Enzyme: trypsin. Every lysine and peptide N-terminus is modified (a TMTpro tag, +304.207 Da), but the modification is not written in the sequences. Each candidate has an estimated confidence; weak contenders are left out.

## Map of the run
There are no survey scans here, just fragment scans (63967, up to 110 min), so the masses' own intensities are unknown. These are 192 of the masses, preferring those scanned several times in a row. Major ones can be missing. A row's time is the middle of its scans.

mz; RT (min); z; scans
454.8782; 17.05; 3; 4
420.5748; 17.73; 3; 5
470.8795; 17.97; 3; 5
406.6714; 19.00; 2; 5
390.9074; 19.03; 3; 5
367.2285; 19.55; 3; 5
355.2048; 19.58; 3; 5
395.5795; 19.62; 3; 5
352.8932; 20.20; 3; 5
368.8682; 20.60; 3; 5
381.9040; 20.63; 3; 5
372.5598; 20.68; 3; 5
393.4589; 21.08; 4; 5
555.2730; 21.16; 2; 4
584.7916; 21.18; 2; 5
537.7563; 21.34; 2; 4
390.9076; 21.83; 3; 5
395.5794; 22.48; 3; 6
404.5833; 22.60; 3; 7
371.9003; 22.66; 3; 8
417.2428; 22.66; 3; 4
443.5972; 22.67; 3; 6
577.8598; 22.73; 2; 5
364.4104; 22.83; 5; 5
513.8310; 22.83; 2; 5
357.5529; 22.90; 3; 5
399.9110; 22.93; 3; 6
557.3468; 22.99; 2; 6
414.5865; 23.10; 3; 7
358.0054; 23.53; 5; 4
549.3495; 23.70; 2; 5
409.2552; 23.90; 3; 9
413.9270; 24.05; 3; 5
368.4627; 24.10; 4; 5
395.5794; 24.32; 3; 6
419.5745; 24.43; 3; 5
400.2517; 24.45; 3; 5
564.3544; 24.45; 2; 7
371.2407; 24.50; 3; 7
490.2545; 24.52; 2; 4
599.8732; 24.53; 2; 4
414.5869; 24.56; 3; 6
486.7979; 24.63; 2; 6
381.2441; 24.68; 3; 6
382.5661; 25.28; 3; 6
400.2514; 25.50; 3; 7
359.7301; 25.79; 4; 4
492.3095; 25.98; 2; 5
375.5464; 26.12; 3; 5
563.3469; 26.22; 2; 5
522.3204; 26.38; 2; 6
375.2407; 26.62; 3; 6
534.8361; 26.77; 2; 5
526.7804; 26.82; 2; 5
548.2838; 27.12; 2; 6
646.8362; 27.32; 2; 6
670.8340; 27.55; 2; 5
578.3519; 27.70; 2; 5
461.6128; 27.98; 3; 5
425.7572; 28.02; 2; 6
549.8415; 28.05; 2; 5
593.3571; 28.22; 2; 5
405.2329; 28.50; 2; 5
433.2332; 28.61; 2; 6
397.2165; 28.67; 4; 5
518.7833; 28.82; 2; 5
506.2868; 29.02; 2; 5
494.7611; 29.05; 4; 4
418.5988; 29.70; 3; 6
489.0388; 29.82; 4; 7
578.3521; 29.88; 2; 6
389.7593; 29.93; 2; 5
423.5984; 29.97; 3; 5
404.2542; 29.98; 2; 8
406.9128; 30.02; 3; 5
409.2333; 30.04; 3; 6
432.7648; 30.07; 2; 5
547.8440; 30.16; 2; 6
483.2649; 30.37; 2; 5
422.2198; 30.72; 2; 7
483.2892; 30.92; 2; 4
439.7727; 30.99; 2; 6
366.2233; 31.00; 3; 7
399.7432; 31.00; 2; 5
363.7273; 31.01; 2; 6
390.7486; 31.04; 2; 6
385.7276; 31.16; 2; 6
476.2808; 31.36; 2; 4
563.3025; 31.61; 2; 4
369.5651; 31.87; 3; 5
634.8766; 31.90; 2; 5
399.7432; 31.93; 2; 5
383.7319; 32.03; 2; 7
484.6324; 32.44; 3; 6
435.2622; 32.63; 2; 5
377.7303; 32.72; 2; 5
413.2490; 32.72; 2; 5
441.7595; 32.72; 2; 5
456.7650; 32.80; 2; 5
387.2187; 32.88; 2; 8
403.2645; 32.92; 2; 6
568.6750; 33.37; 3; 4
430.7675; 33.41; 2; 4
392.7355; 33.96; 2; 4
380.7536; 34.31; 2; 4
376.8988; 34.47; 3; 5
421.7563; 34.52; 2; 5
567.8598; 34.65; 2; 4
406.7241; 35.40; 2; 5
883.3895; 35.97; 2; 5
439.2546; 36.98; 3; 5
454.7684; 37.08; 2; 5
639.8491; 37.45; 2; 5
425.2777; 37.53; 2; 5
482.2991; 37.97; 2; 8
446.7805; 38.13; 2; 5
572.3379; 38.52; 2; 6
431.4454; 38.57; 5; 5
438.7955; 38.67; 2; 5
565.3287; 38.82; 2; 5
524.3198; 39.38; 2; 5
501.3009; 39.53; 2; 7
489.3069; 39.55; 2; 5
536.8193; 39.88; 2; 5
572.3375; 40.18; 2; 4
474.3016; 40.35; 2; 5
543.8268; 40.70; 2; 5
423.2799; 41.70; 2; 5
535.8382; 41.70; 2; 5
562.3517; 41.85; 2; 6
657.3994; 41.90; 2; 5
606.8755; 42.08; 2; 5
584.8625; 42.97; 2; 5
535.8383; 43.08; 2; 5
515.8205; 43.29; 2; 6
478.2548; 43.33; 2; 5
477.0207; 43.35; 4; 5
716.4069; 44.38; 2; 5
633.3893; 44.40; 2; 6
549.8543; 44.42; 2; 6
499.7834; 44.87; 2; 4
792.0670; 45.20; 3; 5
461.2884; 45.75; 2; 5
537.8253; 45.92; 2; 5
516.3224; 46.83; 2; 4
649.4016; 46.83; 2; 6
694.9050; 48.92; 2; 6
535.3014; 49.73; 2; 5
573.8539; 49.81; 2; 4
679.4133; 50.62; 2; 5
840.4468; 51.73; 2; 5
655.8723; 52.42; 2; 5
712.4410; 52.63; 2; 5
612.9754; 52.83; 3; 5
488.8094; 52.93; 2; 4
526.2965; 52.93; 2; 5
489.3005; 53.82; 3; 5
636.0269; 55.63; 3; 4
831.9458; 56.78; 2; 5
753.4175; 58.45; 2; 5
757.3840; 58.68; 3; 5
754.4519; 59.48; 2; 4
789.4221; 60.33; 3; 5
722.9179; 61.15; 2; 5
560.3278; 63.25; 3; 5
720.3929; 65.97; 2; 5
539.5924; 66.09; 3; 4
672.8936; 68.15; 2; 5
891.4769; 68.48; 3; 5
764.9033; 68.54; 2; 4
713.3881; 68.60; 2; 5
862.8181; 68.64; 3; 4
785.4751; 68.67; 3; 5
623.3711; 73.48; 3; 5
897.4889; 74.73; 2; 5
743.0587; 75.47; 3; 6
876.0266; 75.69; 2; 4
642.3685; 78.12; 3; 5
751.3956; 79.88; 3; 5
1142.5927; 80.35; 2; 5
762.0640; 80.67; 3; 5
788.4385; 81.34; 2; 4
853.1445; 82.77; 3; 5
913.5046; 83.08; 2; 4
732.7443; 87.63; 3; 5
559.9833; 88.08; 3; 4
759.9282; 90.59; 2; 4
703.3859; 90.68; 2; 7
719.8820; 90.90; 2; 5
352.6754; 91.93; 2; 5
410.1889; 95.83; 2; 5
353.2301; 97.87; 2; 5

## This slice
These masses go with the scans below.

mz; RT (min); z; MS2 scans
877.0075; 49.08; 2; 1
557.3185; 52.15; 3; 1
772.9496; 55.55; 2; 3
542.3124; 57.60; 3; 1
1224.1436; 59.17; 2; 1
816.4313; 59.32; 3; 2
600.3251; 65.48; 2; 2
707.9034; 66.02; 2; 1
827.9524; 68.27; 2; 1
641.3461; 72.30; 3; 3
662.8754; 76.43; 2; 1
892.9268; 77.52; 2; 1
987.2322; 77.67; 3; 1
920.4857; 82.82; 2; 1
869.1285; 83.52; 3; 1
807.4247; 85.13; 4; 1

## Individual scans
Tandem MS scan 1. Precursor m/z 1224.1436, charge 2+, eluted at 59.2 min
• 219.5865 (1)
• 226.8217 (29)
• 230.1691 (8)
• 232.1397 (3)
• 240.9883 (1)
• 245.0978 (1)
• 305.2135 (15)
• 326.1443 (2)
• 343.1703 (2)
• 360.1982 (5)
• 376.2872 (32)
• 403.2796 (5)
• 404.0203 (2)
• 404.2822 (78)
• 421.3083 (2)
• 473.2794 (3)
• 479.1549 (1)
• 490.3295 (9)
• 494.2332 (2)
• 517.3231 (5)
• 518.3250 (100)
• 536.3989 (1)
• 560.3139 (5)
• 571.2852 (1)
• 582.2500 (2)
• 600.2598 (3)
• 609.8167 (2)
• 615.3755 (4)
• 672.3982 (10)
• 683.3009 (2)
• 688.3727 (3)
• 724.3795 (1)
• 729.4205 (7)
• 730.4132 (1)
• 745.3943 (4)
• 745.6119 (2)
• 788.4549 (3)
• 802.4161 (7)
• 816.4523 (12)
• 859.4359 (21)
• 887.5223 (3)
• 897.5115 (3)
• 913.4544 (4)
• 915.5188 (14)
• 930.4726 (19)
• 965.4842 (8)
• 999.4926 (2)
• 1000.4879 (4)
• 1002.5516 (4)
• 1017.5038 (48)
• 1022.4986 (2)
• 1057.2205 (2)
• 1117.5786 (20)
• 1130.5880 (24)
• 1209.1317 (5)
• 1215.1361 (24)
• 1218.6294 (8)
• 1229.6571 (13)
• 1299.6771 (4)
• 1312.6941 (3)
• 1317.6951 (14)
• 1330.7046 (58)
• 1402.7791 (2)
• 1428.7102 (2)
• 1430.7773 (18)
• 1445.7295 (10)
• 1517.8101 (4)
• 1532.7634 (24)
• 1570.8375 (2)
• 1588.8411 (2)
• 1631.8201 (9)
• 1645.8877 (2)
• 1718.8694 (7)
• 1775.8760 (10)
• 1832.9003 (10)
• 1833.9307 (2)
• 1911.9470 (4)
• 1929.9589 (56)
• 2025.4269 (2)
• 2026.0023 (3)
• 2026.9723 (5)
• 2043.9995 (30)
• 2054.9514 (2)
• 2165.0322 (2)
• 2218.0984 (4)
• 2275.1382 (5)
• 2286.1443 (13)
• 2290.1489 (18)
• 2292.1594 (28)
Call: VNPGGSVSDTVISAGGGQSLQGR
Assignment confidence: confident, 99%
Alternative assignments: nothing close
Marked peaks: 232.1397 -> y2 +GR, 360.1982 -> y3 +Q, 473.2794 -> y4 +L, 560.3139 -> y5 +S, 688.3727 -> y6 +Q, 745.3943 -> y7 +G, 802.4161 -> y8 +G, 859.4359 -> y9 +G, 930.4726 -> y10 +A, 1017.5038 -> y11 +S, 1130.5880 -> y12 +I, 1229.6571 -> y13 +V, 1330.7046 -> y14 +T, 1445.7295 -> y15 +D, 1532.7634 -> y16 +S, 1631.8201 -> y17 +V, 1718.8694 -> y18 +S, 1775.8760 -> y19 +G, 1832.9003 -> y20 +G, 1929.9589 -> y21 +P, 965.4842 -> y21^2+, 2043.9995 -> y22 +N, 1022.4986 -> y22^2+, 404.2822 -> b1 +V, 518.3250 -> b2 +N, 615.3755 -> b3 +P, 672.3982 -> b4 +G, 729.4205 -> b5 +G, 816.4523 -> b6 +S, 915.5188 -> b7 +V, 1002.5516 -> b8 +S, 1117.5786 -> b9 +D, 1218.6294 -> b10 +T, 1317.6951 -> b11 +V, 1430.7773 -> b12 +I, 1517.8101 -> b13 +S, 1588.8411 -> b14 +A, 343.1703 -> y3-NH3, 913.4544 -> y10-NH3, 999.4926 -> y11-H2O, 1000.4879 -> y11-NH3, 1312.6941 -> y14-H2O, 1428.7102 -> y15-NH3, 1911.9470 -> y21-H2O, 2026.0023 -> y22-H2O, 2026.9723 -> y22-NH3, 897.5115 -> b7-H2O, 1299.6771 -> b11-H2O, 1570.8375 -> b14-H2O, 376.2872 -> a1, 490.3295 -> a2, 788.4549 -> a6, 887.5223 -> a7, 1402.7791 -> a12, 1215.1361 -> precursor-H2O^2+, 326.1443 -> int(NPGG), 305.2135 -> intact tag

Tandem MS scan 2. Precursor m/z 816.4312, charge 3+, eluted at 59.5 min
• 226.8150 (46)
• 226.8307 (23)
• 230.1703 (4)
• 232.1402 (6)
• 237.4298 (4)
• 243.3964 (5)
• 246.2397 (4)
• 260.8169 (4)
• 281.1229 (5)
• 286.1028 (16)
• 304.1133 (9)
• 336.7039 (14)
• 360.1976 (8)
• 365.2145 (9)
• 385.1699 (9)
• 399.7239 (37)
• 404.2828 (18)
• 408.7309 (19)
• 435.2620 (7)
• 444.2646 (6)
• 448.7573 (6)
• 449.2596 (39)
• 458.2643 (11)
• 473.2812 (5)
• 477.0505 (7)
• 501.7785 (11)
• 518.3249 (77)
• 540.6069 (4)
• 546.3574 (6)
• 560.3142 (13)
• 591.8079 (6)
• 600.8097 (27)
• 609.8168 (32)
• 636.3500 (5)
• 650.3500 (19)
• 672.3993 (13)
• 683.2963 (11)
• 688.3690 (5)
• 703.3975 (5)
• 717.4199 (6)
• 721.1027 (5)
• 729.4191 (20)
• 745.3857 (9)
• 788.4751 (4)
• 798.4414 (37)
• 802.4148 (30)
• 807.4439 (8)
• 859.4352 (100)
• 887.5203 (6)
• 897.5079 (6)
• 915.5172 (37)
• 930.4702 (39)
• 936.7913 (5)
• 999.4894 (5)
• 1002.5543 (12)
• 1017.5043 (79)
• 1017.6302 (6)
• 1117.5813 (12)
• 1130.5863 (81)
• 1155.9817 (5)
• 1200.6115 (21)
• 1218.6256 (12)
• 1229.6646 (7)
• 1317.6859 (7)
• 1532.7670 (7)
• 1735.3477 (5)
The same neutral mass as scan 1, in a different charge state and at about the same time. The peaks in common include that scan's y7, y8, y9, y10, y11, y12, y13 and y16.
Call: VNPGGSVSDTVISAGGGQSLQGR
Assignment confidence: confident, 99%
Alternative assignments: nothing close
Marked peaks: 232.1402 -> y2 +GR, 360.1976 -> y3 +Q, 473.2812 -> y4 +L, 560.3142 -> y5 +S, 688.3690 -> y6 +Q, 745.3857 -> y7 +G, 802.4148 -> y8 +G, 859.4352 -> y9 +G, 930.4702 -> y10 +A, 1017.5043 -> y11 +S, 1130.5863 -> y12 +I, 1229.6646 -> y13 +V, 1532.7670 -> y16 +SDT, 404.2828 -> b1 +V, 518.3249 -> b2 +N, 672.3993 -> b4 +PG, 729.4191 -> b5 +G, 915.5172 -> b7 +SV, 1002.5543 -> b8 +S, 1117.5813 -> b9 +D, 1218.6256 -> b10 +T, 1317.6859 -> b11 +V, 999.4894 -> y11-H2O, 798.4414 -> b6-H2O, 897.5079 -> b7-H2O, 1200.6115 -> b10-H2O, 887.5203 -> a7, 286.1028 -> int(SDT-H2O), 304.1133 -> int(SDT)

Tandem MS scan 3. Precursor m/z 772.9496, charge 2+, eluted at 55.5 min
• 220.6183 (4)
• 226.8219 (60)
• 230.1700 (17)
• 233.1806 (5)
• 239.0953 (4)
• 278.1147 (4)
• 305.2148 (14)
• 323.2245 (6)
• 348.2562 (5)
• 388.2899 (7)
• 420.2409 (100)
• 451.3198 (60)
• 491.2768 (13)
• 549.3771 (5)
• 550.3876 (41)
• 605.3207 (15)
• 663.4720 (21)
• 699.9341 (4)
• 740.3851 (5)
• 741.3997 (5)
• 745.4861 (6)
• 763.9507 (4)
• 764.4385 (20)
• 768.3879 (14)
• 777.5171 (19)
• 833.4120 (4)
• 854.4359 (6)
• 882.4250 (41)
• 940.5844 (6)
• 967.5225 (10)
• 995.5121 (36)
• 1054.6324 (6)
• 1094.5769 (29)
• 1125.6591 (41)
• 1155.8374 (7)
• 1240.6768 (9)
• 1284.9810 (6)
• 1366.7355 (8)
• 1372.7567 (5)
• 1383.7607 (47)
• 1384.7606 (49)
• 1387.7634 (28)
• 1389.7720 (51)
Call: N[+0.9840]ANYNIVK
Assignment confidence: confident, 99%
Alternative assignments: nothing close
Marked peaks: 451.3198 -> y1 +K, 550.3876 -> y2 +V, 663.4720 -> y3 +I, 777.5171 -> y4 +N, 940.5844 -> y5 +Y, 1054.6324 -> y6 +N, 1125.6591 -> y7 +A, 420.2409 -> b1 +N[+0.9840], 491.2768 -> b2 +A, 605.3207 -> b3 +N, 768.3879 -> b4 +Y, 882.4250 -> b5 +N, 995.5121 -> b6 +I, 1094.5769 -> b7 +V, 740.3851 -> a4, 854.4359 -> a5, 967.5225 -> a6, 763.9507 -> precursor-H2O^2+, 764.4385 -> precursor-NH3^2+, 278.1147 -> int(NY), 305.2148 -> intact tag

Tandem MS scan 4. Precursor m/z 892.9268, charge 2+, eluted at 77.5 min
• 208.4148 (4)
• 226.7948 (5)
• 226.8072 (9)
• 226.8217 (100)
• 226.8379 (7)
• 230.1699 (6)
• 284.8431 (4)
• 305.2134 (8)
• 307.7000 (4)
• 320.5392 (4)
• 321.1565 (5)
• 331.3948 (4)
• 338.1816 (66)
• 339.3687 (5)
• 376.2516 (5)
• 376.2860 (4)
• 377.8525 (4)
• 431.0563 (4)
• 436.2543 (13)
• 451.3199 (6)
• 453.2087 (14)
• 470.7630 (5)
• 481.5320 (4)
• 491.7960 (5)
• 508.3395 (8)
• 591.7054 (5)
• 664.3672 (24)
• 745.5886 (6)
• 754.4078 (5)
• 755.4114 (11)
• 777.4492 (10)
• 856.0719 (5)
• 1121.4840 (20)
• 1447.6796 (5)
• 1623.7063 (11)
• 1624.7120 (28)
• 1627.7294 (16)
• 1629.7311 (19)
Call: MLDIYNYDDYR
Assignment confidence: confident, 99%
Alternative assignments: nothing close
Marked peaks: 338.1816 -> y2 +YR, 453.2087 -> y3 +D, 1121.4840 -> y8, 436.2543 -> b1 +M, 664.3672 -> b3 +LD, 777.4492 -> b4 +I, 1447.6796 -> b9, 321.1565 -> y2-NH3, 305.2134 -> intact tag

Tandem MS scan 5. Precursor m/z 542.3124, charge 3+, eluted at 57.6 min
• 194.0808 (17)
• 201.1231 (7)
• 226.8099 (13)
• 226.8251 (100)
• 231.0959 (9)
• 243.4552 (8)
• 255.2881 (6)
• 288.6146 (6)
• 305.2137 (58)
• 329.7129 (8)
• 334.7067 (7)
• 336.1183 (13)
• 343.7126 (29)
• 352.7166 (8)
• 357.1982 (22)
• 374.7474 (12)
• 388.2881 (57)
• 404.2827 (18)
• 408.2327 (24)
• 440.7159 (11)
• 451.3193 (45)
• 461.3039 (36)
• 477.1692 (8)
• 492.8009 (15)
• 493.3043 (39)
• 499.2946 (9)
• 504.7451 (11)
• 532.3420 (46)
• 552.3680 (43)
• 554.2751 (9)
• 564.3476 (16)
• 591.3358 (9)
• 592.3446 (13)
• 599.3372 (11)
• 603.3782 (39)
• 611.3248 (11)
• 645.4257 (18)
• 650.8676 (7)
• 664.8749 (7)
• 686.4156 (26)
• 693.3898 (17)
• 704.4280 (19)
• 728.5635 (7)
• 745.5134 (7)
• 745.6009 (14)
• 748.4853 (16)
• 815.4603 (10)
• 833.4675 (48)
Call: not identified

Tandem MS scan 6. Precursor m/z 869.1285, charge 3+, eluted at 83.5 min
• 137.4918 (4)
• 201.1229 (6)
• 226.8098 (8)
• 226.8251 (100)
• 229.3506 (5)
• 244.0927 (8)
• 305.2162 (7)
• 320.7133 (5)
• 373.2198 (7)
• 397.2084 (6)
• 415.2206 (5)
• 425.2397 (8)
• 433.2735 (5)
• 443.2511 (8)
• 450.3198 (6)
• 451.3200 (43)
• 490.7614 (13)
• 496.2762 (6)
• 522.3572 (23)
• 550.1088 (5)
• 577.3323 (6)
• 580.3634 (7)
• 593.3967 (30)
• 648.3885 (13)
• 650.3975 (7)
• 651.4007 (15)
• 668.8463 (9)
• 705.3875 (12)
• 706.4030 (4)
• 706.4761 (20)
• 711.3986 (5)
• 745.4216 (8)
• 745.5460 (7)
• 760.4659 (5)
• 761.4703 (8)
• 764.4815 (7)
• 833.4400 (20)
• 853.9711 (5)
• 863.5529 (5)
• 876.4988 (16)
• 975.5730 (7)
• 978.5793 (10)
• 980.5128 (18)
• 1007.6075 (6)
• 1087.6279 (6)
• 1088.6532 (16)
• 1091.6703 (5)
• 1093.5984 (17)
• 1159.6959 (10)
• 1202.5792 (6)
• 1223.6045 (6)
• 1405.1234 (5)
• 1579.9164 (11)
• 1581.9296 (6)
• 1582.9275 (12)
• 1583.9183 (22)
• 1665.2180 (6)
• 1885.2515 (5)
Call: QGSQQFLNEDFSDVLAAK
Assignment confidence: confident, 99%
Alternative assignments: nothing close
Marked peaks: 451.3200 -> y1 +K, 522.3572 -> y2 +A, 593.3967 -> y3 +A, 706.4761 -> y4 +L, 1007.6075 -> y7 +SDV, 433.2735 -> b1 +Q, 577.3323 -> b3 +GS, 705.3875 -> b4 +Q, 833.4400 -> b5 +Q, 980.5128 -> b6 +F, 1093.5984 -> b7 +L, 415.2206 -> int(SDVL), 305.2162 -> intact tag

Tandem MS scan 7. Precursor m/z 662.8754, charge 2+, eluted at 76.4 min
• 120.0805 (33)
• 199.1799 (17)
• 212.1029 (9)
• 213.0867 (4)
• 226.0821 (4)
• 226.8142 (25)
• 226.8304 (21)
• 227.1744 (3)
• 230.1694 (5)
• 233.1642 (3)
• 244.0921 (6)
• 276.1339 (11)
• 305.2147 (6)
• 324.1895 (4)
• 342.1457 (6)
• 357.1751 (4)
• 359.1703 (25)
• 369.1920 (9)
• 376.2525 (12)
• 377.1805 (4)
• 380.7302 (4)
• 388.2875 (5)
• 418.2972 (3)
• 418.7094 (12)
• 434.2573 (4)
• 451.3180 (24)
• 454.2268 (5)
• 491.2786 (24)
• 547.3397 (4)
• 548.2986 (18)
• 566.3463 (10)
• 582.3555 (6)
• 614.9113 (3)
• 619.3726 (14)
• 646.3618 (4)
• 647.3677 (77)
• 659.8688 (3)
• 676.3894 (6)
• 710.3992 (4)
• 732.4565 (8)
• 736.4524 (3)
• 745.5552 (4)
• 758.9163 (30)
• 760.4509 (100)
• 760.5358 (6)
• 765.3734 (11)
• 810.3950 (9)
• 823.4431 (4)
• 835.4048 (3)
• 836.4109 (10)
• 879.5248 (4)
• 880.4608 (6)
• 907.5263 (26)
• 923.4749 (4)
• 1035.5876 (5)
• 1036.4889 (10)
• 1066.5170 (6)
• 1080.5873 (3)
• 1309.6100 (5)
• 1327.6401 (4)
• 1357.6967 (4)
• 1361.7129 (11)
Call: ADGVIFQTAV
Assignment confidence: confident, 98%
Alternative assignments: nothing close
Marked peaks: 376.2525 -> b1 +A, 491.2786 -> b2 +D, 548.2986 -> b3 +G, 647.3677 -> b4 +V, 760.4509 -> b5 +I, 907.5263 -> b6 +F, 1035.5876 -> b7 +Q, 619.3726 -> a4, 732.4565 -> a5, 879.5248 -> a6, 276.1339 -> int(FQ), 359.1703 -> int(FQT-H2O), 377.1805 -> int(FQT), 120.0805 -> immonium F, 305.2147 -> intact tag

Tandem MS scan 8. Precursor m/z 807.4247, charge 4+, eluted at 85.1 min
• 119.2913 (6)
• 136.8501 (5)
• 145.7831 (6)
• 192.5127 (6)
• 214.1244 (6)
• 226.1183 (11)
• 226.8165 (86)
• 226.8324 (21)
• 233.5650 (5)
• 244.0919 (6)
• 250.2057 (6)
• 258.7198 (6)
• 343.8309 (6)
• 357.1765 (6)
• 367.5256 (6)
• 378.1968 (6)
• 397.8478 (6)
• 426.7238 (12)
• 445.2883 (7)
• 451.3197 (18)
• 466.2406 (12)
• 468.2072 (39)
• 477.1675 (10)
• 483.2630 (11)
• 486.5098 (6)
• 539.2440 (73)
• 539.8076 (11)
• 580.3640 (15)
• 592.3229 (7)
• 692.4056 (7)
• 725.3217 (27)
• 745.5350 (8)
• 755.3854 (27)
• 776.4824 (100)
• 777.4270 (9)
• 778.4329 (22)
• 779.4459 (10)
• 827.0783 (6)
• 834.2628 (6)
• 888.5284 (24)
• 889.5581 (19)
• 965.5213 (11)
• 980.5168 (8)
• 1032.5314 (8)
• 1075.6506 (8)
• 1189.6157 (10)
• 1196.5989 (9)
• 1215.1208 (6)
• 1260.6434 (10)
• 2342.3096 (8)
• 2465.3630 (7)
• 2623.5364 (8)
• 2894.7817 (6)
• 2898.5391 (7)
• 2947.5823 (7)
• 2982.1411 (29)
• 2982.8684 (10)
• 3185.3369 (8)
Call: AESYPLLLSADTTTAQAGDEPVLIYQR
Assignment confidence: fairly confident, 90%
Alternative assignments: nothing close
Marked peaks: 466.2406 -> y3 +YQR, 692.4056 -> y5 +LI, 888.5284 -> y7 +PV, 1189.6157 -> y10 +GDE, 1260.6434 -> y11 +A, 592.3229 -> b3 +AES, 755.3854 -> b4 +Y, 965.5213 -> b6 +PL

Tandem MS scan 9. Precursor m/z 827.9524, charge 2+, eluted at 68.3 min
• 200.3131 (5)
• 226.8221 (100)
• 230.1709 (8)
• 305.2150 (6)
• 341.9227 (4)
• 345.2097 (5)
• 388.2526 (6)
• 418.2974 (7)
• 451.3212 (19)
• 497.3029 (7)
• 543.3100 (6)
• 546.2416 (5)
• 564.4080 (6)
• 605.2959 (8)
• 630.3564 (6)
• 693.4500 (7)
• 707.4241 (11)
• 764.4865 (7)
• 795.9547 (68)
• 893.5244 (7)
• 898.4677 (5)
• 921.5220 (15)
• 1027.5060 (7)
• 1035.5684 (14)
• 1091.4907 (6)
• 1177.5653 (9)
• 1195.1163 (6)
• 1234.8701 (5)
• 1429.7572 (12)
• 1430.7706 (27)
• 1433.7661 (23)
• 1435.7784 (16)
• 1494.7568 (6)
Call: M[+15.9949]YFEAELK
Assignment confidence: fairly confident, 90%
Alternative assignments: nothing close
Marked peaks: 451.3212 -> y1 +K, 564.4080 -> y2 +L, 693.4500 -> y3 +E, 764.4865 -> y4 +A, 893.5244 -> y5 +E, 1091.4907 -> b6, 898.4677 -> b5-CH4SO, 1027.5060 -> b6-CH4SO, 795.9547 -> precursor-CH4SO^2+, 305.2150 -> intact tag

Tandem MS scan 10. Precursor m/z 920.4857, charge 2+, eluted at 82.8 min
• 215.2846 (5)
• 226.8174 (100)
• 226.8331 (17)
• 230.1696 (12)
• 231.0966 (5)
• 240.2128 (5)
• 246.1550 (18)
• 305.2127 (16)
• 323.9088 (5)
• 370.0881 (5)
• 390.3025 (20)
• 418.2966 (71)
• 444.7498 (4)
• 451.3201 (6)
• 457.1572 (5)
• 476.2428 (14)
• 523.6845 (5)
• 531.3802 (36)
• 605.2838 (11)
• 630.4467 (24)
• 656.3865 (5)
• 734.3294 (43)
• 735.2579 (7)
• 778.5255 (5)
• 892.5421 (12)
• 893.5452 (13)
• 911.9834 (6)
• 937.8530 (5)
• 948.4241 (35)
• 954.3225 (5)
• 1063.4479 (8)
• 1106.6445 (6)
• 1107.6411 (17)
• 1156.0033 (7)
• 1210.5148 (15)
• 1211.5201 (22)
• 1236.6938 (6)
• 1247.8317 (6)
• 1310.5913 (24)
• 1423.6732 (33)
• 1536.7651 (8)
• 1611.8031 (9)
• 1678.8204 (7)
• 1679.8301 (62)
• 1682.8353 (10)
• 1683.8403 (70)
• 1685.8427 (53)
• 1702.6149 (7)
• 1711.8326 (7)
Call: LIVFDVDEETEAR
Assignment confidence: confident, 99%
Alternative assignments: nothing close
Marked peaks: 246.1550 -> y2 +AR, 476.2428 -> y4 +TE, 605.2838 -> y5 +E, 734.3294 -> y6 +E, 948.4241 -> y8 +VD, 1063.4479 -> y9 +D, 1210.5148 -> y10 +F, 418.2966 -> b1 +L, 531.3802 -> b2 +I, 630.4467 -> b3 +V, 892.5421 -> b5 +FD, 1106.6445 -> b7 +VD, 390.3025 -> a1, 305.2127 -> intact tag, 1211.5201 -> y10 iso1

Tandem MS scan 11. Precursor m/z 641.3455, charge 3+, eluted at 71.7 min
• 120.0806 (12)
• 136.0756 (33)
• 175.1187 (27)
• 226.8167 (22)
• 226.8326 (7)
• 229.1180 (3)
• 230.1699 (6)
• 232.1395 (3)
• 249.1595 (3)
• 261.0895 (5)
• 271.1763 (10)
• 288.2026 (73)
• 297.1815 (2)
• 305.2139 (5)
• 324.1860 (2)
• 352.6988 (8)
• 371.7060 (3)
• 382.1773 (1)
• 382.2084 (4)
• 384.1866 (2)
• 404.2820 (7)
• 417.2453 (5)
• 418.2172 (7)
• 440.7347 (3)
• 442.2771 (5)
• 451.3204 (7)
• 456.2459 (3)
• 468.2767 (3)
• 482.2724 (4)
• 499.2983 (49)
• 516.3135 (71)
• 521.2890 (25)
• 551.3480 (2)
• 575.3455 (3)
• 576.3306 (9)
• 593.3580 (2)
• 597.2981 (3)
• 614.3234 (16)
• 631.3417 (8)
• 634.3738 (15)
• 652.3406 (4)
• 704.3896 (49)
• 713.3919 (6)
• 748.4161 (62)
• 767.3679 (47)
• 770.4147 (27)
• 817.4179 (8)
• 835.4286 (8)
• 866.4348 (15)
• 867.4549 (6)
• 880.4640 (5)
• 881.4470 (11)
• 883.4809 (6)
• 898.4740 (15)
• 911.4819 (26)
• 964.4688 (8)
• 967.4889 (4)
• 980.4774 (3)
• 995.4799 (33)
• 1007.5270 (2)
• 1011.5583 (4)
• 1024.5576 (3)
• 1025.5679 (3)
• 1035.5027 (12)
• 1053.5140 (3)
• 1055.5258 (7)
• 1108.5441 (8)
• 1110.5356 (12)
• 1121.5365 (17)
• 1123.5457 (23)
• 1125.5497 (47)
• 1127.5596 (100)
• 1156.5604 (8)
Call: TDLNYLQGVDGPIGR
Assignment confidence: confident, 99%
Alternative assignments: nothing close
Marked peaks: 175.1187 -> y1 +R, 232.1395 -> y2 +G, 442.2771 -> y4 +PI, 499.2983 -> y5 +G, 614.3234 -> y6 +D, 713.3919 -> y7 +V, 770.4147 -> y8 +G, 898.4740 -> y9 +Q, 1011.5583 -> y10 +L, 521.2890 -> b2 +TD, 634.3738 -> b3 +L, 748.4161 -> b4 +N, 911.4819 -> b5 +Y, 1024.5576 -> b6 +L, 482.2724 -> y5-NH3, 597.2981 -> y6-NH3, 880.4640 -> y9-H2O, 881.4470 -> y9-NH3, 440.7347 -> y9-H2O^2+, 1007.5270 -> b6-NH3, 883.4809 -> a5, 136.0756 -> immonium Y, 305.2139 -> intact tag, 1025.5679 -> b6 iso1

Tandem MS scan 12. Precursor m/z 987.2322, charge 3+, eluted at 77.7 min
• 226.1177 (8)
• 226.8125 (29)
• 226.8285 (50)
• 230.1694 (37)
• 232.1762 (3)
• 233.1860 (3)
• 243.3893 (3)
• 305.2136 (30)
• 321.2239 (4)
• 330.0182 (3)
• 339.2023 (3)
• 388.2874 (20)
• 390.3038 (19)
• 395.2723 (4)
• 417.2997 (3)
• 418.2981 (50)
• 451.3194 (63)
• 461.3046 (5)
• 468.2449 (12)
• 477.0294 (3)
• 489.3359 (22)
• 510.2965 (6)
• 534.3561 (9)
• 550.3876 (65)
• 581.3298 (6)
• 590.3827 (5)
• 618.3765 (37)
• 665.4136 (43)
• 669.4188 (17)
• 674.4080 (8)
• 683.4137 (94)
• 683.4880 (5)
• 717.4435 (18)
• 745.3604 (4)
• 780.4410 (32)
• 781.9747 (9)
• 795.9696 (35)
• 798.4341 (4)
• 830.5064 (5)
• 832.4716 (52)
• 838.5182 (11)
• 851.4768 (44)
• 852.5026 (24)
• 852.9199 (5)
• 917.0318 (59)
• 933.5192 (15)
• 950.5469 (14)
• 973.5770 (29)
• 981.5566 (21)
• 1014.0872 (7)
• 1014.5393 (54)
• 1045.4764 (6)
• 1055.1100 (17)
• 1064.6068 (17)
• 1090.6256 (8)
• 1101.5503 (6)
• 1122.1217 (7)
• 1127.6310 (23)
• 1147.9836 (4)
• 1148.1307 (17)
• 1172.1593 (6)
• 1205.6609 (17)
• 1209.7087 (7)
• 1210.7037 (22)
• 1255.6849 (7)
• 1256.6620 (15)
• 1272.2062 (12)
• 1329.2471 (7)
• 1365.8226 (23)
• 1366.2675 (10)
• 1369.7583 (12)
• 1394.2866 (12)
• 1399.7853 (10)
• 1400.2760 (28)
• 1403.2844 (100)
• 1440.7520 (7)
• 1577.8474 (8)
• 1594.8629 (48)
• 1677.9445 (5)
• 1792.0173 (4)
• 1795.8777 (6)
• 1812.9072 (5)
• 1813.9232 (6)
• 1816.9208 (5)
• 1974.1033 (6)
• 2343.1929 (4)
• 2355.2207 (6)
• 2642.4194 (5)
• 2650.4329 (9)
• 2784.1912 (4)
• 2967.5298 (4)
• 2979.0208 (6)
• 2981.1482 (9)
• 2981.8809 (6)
Call: LAEVDTKPQLEIYADDVK
Assignment confidence: confident, 99%
Alternative assignments: nothing close
Marked peaks: 451.3194 -> y1 +K, 550.3876 -> y2 +V, 665.4136 -> y3 +D, 780.4410 -> y4 +D, 851.4768 -> y5 +A, 1014.5393 -> y6 +Y, 1127.6310 -> y7 +I, 1256.6620 -> y8 +E, 1369.7583 -> y9 +L, 1594.8629 -> y11 +PQ, 1014.0872 -> y12^2+ +K, 1064.6068 -> y13^2+ +T, 1122.1217 -> y14^2+ +D, 418.2981 -> b1 +L, 489.3359 -> b2 +A, 618.3765 -> b3 +E, 717.4435 -> b4 +V, 832.4716 -> b5 +D, 933.5192 -> b6 +T, 1365.8226 -> b7 +K, 683.4137 -> b7^2+, 795.9696 -> b9^2+ +PQ, 917.0318 -> b11^2+ +LE, 973.5770 -> b12^2+ +I, 1055.1100 -> b13^2+ +Y, 1090.6256 -> b14^2+ +A, 1148.1307 -> b15^2+ +D, 1205.6609 -> b16^2+ +D, 1577.8474 -> y11-NH3, 674.4080 -> b7-H2O^2+, 390.3038 -> a1, 590.3827 -> a3, 981.5566 -> precursor-NH3^3+, 226.1177 -> int(PQ), 339.2023 -> int(PQL), 468.2449 -> int(PQLE), 534.3561 -> int(TK), 581.3298 -> int(PQLEI), 305.2136 -> intact tag

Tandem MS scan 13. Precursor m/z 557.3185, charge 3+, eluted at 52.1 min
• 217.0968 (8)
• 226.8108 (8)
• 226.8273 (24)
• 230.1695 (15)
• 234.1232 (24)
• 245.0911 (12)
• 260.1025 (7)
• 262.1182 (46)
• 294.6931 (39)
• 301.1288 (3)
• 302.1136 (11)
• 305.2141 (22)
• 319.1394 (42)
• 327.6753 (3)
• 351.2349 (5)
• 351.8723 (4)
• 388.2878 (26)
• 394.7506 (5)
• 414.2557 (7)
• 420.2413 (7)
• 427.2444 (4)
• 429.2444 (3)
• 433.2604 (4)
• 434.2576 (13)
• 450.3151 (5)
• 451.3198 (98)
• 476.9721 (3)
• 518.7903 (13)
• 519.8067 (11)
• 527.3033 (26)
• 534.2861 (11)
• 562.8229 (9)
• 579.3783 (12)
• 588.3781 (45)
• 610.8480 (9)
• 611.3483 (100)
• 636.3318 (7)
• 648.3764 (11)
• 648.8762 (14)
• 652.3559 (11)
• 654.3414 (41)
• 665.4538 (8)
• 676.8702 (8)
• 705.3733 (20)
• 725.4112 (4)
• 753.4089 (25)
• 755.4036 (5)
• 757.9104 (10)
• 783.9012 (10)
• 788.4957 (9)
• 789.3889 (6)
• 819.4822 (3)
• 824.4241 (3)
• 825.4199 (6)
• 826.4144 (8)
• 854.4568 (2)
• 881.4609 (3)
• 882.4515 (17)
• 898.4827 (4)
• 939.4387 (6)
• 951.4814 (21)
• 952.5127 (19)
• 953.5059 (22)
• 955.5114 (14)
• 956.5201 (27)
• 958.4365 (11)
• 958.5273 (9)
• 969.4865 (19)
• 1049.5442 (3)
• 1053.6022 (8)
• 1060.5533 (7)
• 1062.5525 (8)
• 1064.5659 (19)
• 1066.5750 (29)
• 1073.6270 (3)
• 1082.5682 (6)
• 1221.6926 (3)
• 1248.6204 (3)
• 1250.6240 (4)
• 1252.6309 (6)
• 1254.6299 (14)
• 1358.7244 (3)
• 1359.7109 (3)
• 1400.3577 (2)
Call: EYGVESLHK
Assignment confidence: confident, 99%
Alternative assignments: nothing close
Marked peaks: 451.3198 -> y1 +K, 588.3781 -> y2 +H, 294.6931 -> y2^2+, 351.2349 -> y3^2+ +L, 788.4957 -> y4 +S, 394.7506 -> y4^2+, 1073.6270 -> y7 +GVE, 434.2576 -> b1 +E, 654.3414 -> b3 +YG, 753.4089 -> b4 +V, 882.4515 -> b5 +E, 969.4865 -> b6 +S, 1082.5682 -> b7 +L, 636.3318 -> b3-H2O, 951.4814 -> b6-H2O, 1064.5659 -> b7-H2O, 725.4112 -> a4, 854.4568 -> a5, 305.2141 -> intact tag

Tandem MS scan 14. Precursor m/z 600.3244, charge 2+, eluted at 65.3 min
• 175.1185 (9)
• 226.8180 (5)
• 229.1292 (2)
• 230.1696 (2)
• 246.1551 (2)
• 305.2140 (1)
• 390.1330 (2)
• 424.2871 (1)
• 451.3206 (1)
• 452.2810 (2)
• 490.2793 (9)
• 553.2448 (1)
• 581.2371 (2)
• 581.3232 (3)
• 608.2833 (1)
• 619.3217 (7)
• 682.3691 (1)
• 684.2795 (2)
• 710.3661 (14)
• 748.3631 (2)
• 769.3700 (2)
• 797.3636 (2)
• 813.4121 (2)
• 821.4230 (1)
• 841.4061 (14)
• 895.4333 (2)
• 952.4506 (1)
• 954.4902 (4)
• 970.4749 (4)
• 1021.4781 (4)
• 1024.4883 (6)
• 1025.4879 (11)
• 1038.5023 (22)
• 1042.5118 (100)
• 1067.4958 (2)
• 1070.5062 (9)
Call: FEEMIAR
Assignment confidence: confident, 99%
Alternative assignments: nothing close
Marked peaks: 175.1185 -> y1 +R, 246.1551 -> y2 +A, 490.2793 -> y4 +MI, 619.3217 -> y5 +E, 748.3631 -> y6 +E, 452.2810 -> b1 +F, 581.3232 -> b2 +E, 710.3661 -> b3 +E, 841.4061 -> b4 +M, 954.4902 -> b5 +I, 229.1292 -> y2-NH3, 424.2871 -> a1, 682.3691 -> a3, 813.4121 -> a4, 390.1330 -> int(EEM), 305.2140 -> intact tag

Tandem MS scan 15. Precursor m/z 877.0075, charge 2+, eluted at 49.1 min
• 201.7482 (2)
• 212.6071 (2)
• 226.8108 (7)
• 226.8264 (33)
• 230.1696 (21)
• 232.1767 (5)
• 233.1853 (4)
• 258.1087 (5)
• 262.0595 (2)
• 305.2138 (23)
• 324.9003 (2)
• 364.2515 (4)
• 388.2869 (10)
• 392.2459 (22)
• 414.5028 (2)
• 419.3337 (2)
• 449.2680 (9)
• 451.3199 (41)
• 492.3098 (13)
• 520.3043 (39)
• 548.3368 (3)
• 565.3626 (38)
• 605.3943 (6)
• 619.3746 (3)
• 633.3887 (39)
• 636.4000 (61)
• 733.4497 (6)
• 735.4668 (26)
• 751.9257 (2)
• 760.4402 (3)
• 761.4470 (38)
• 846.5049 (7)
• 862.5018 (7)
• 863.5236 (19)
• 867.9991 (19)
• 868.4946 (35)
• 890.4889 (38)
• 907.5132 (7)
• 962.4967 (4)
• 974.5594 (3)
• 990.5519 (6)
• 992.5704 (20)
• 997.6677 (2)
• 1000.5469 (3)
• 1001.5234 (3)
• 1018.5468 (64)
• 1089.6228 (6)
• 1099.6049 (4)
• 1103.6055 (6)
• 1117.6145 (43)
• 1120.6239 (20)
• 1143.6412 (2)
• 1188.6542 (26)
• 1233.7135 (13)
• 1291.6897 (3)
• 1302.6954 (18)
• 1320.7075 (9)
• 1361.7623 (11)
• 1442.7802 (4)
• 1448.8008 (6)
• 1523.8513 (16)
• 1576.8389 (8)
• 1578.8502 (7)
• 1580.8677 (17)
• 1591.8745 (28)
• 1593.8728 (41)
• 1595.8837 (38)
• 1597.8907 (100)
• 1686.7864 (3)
Call: SGALQEQVANK
Assignment confidence: confident, 99%
Alternative assignments: nothing close
Marked peaks: 451.3199 -> y1 +K, 565.3626 -> y2 +N, 636.4000 -> y3 +A, 735.4668 -> y4 +V, 863.5236 -> y5 +Q, 992.5704 -> y6 +E, 1120.6239 -> y7 +Q, 1233.7135 -> y8 +L, 1361.7623 -> y10 +GA, 392.2459 -> b1 +S, 449.2680 -> b2 +G, 520.3043 -> b3 +A, 633.3887 -> b4 +L, 761.4470 -> b5 +Q, 890.4889 -> b6 +E, 1018.5468 -> b7 +Q, 1117.6145 -> b8 +V, 1188.6542 -> b9 +A, 1302.6954 -> b10 +N, 548.3368 -> y2-NH3, 619.3746 -> y3-NH3, 846.5049 -> y5-NH3, 974.5594 -> y6-H2O, 1103.6055 -> y7-NH3, 1001.5234 -> b7-NH3, 1099.6049 -> b8-H2O, 364.2515 -> a1, 492.3098 -> a3, 605.3943 -> a4, 733.4497 -> a5, 990.5519 -> a7, 1089.6228 -> a8, 867.9991 -> precursor-H2O^2+, 868.4946 -> precursor-NH3^2+, 258.1087 -> int(QE), 305.2138 -> intact tag

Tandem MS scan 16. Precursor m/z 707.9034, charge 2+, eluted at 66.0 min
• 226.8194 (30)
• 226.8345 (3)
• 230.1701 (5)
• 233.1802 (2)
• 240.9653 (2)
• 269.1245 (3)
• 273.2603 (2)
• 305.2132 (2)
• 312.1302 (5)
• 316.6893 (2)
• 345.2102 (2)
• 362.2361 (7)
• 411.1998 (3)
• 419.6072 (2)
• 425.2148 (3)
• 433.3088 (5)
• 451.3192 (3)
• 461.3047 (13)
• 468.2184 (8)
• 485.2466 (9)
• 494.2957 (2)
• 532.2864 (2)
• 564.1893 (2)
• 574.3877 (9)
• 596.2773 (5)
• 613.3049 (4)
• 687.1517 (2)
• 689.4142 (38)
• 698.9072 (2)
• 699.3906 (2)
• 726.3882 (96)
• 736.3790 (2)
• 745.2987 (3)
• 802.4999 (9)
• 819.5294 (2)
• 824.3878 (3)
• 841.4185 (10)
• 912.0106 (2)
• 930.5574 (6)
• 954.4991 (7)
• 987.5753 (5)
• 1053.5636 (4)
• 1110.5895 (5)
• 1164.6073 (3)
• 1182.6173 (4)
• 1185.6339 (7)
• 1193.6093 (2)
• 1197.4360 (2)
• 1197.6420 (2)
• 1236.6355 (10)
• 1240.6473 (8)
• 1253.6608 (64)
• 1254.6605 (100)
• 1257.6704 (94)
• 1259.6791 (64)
Call: GVLDLQGVN[-17.0265]GR
Assignment confidence: leaning, 70%
Alternative assignments: nothing close
Marked peaks: 485.2466 -> y5, 613.3049 -> y6 +Q, 726.3882 -> y7 +L, 841.4185 -> y8 +D, 954.4991 -> y9 +L, 1053.5636 -> y10 +V, 362.2361 -> b1 +G, 461.3047 -> b2 +V, 574.3877 -> b3 +L, 689.4142 -> b4 +D, 802.4999 -> b5 +L, 930.5574 -> b6 +Q, 987.5753 -> b7 +G, 312.1302 -> y3-NH3, 411.1998 -> y4-NH3, 468.2184 -> y5-NH3, 596.2773 -> y6-NH3, 824.3878 -> y8-NH3, 433.3088 -> a2, 699.3906 -> precursor-NH3^2+, 305.2132 -> intact tag

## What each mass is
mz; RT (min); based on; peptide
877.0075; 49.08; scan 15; SGALQEQVANK
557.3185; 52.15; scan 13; EYGVESLHK
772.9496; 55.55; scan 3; N[+0.9840]ANYNIVK
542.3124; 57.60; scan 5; unassigned
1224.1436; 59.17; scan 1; VNPGGSVSDTVISAGGGQSLQGR
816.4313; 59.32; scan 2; VNPGGSVSDTVISAGGGQSLQGR
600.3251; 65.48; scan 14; FEEMIAR
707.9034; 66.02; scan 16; GVLDLQGVN[-17.0265]GR (uncertain)
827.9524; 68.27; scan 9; M[+15.9949]YFEAELK
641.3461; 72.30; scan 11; TDLNYLQGVDGPIGR
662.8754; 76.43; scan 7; ADGVIFQTAV
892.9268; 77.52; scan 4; MLDIYNYDDYR
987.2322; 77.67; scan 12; LAEVDTKPQLEIYADDVK
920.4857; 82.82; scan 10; LIVFDVDEETEAR
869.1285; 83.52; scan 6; QGSQQFLNEDFSDVLAAK
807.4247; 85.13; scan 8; AESYPLLLSADTTTAQAGDEPVLIYQR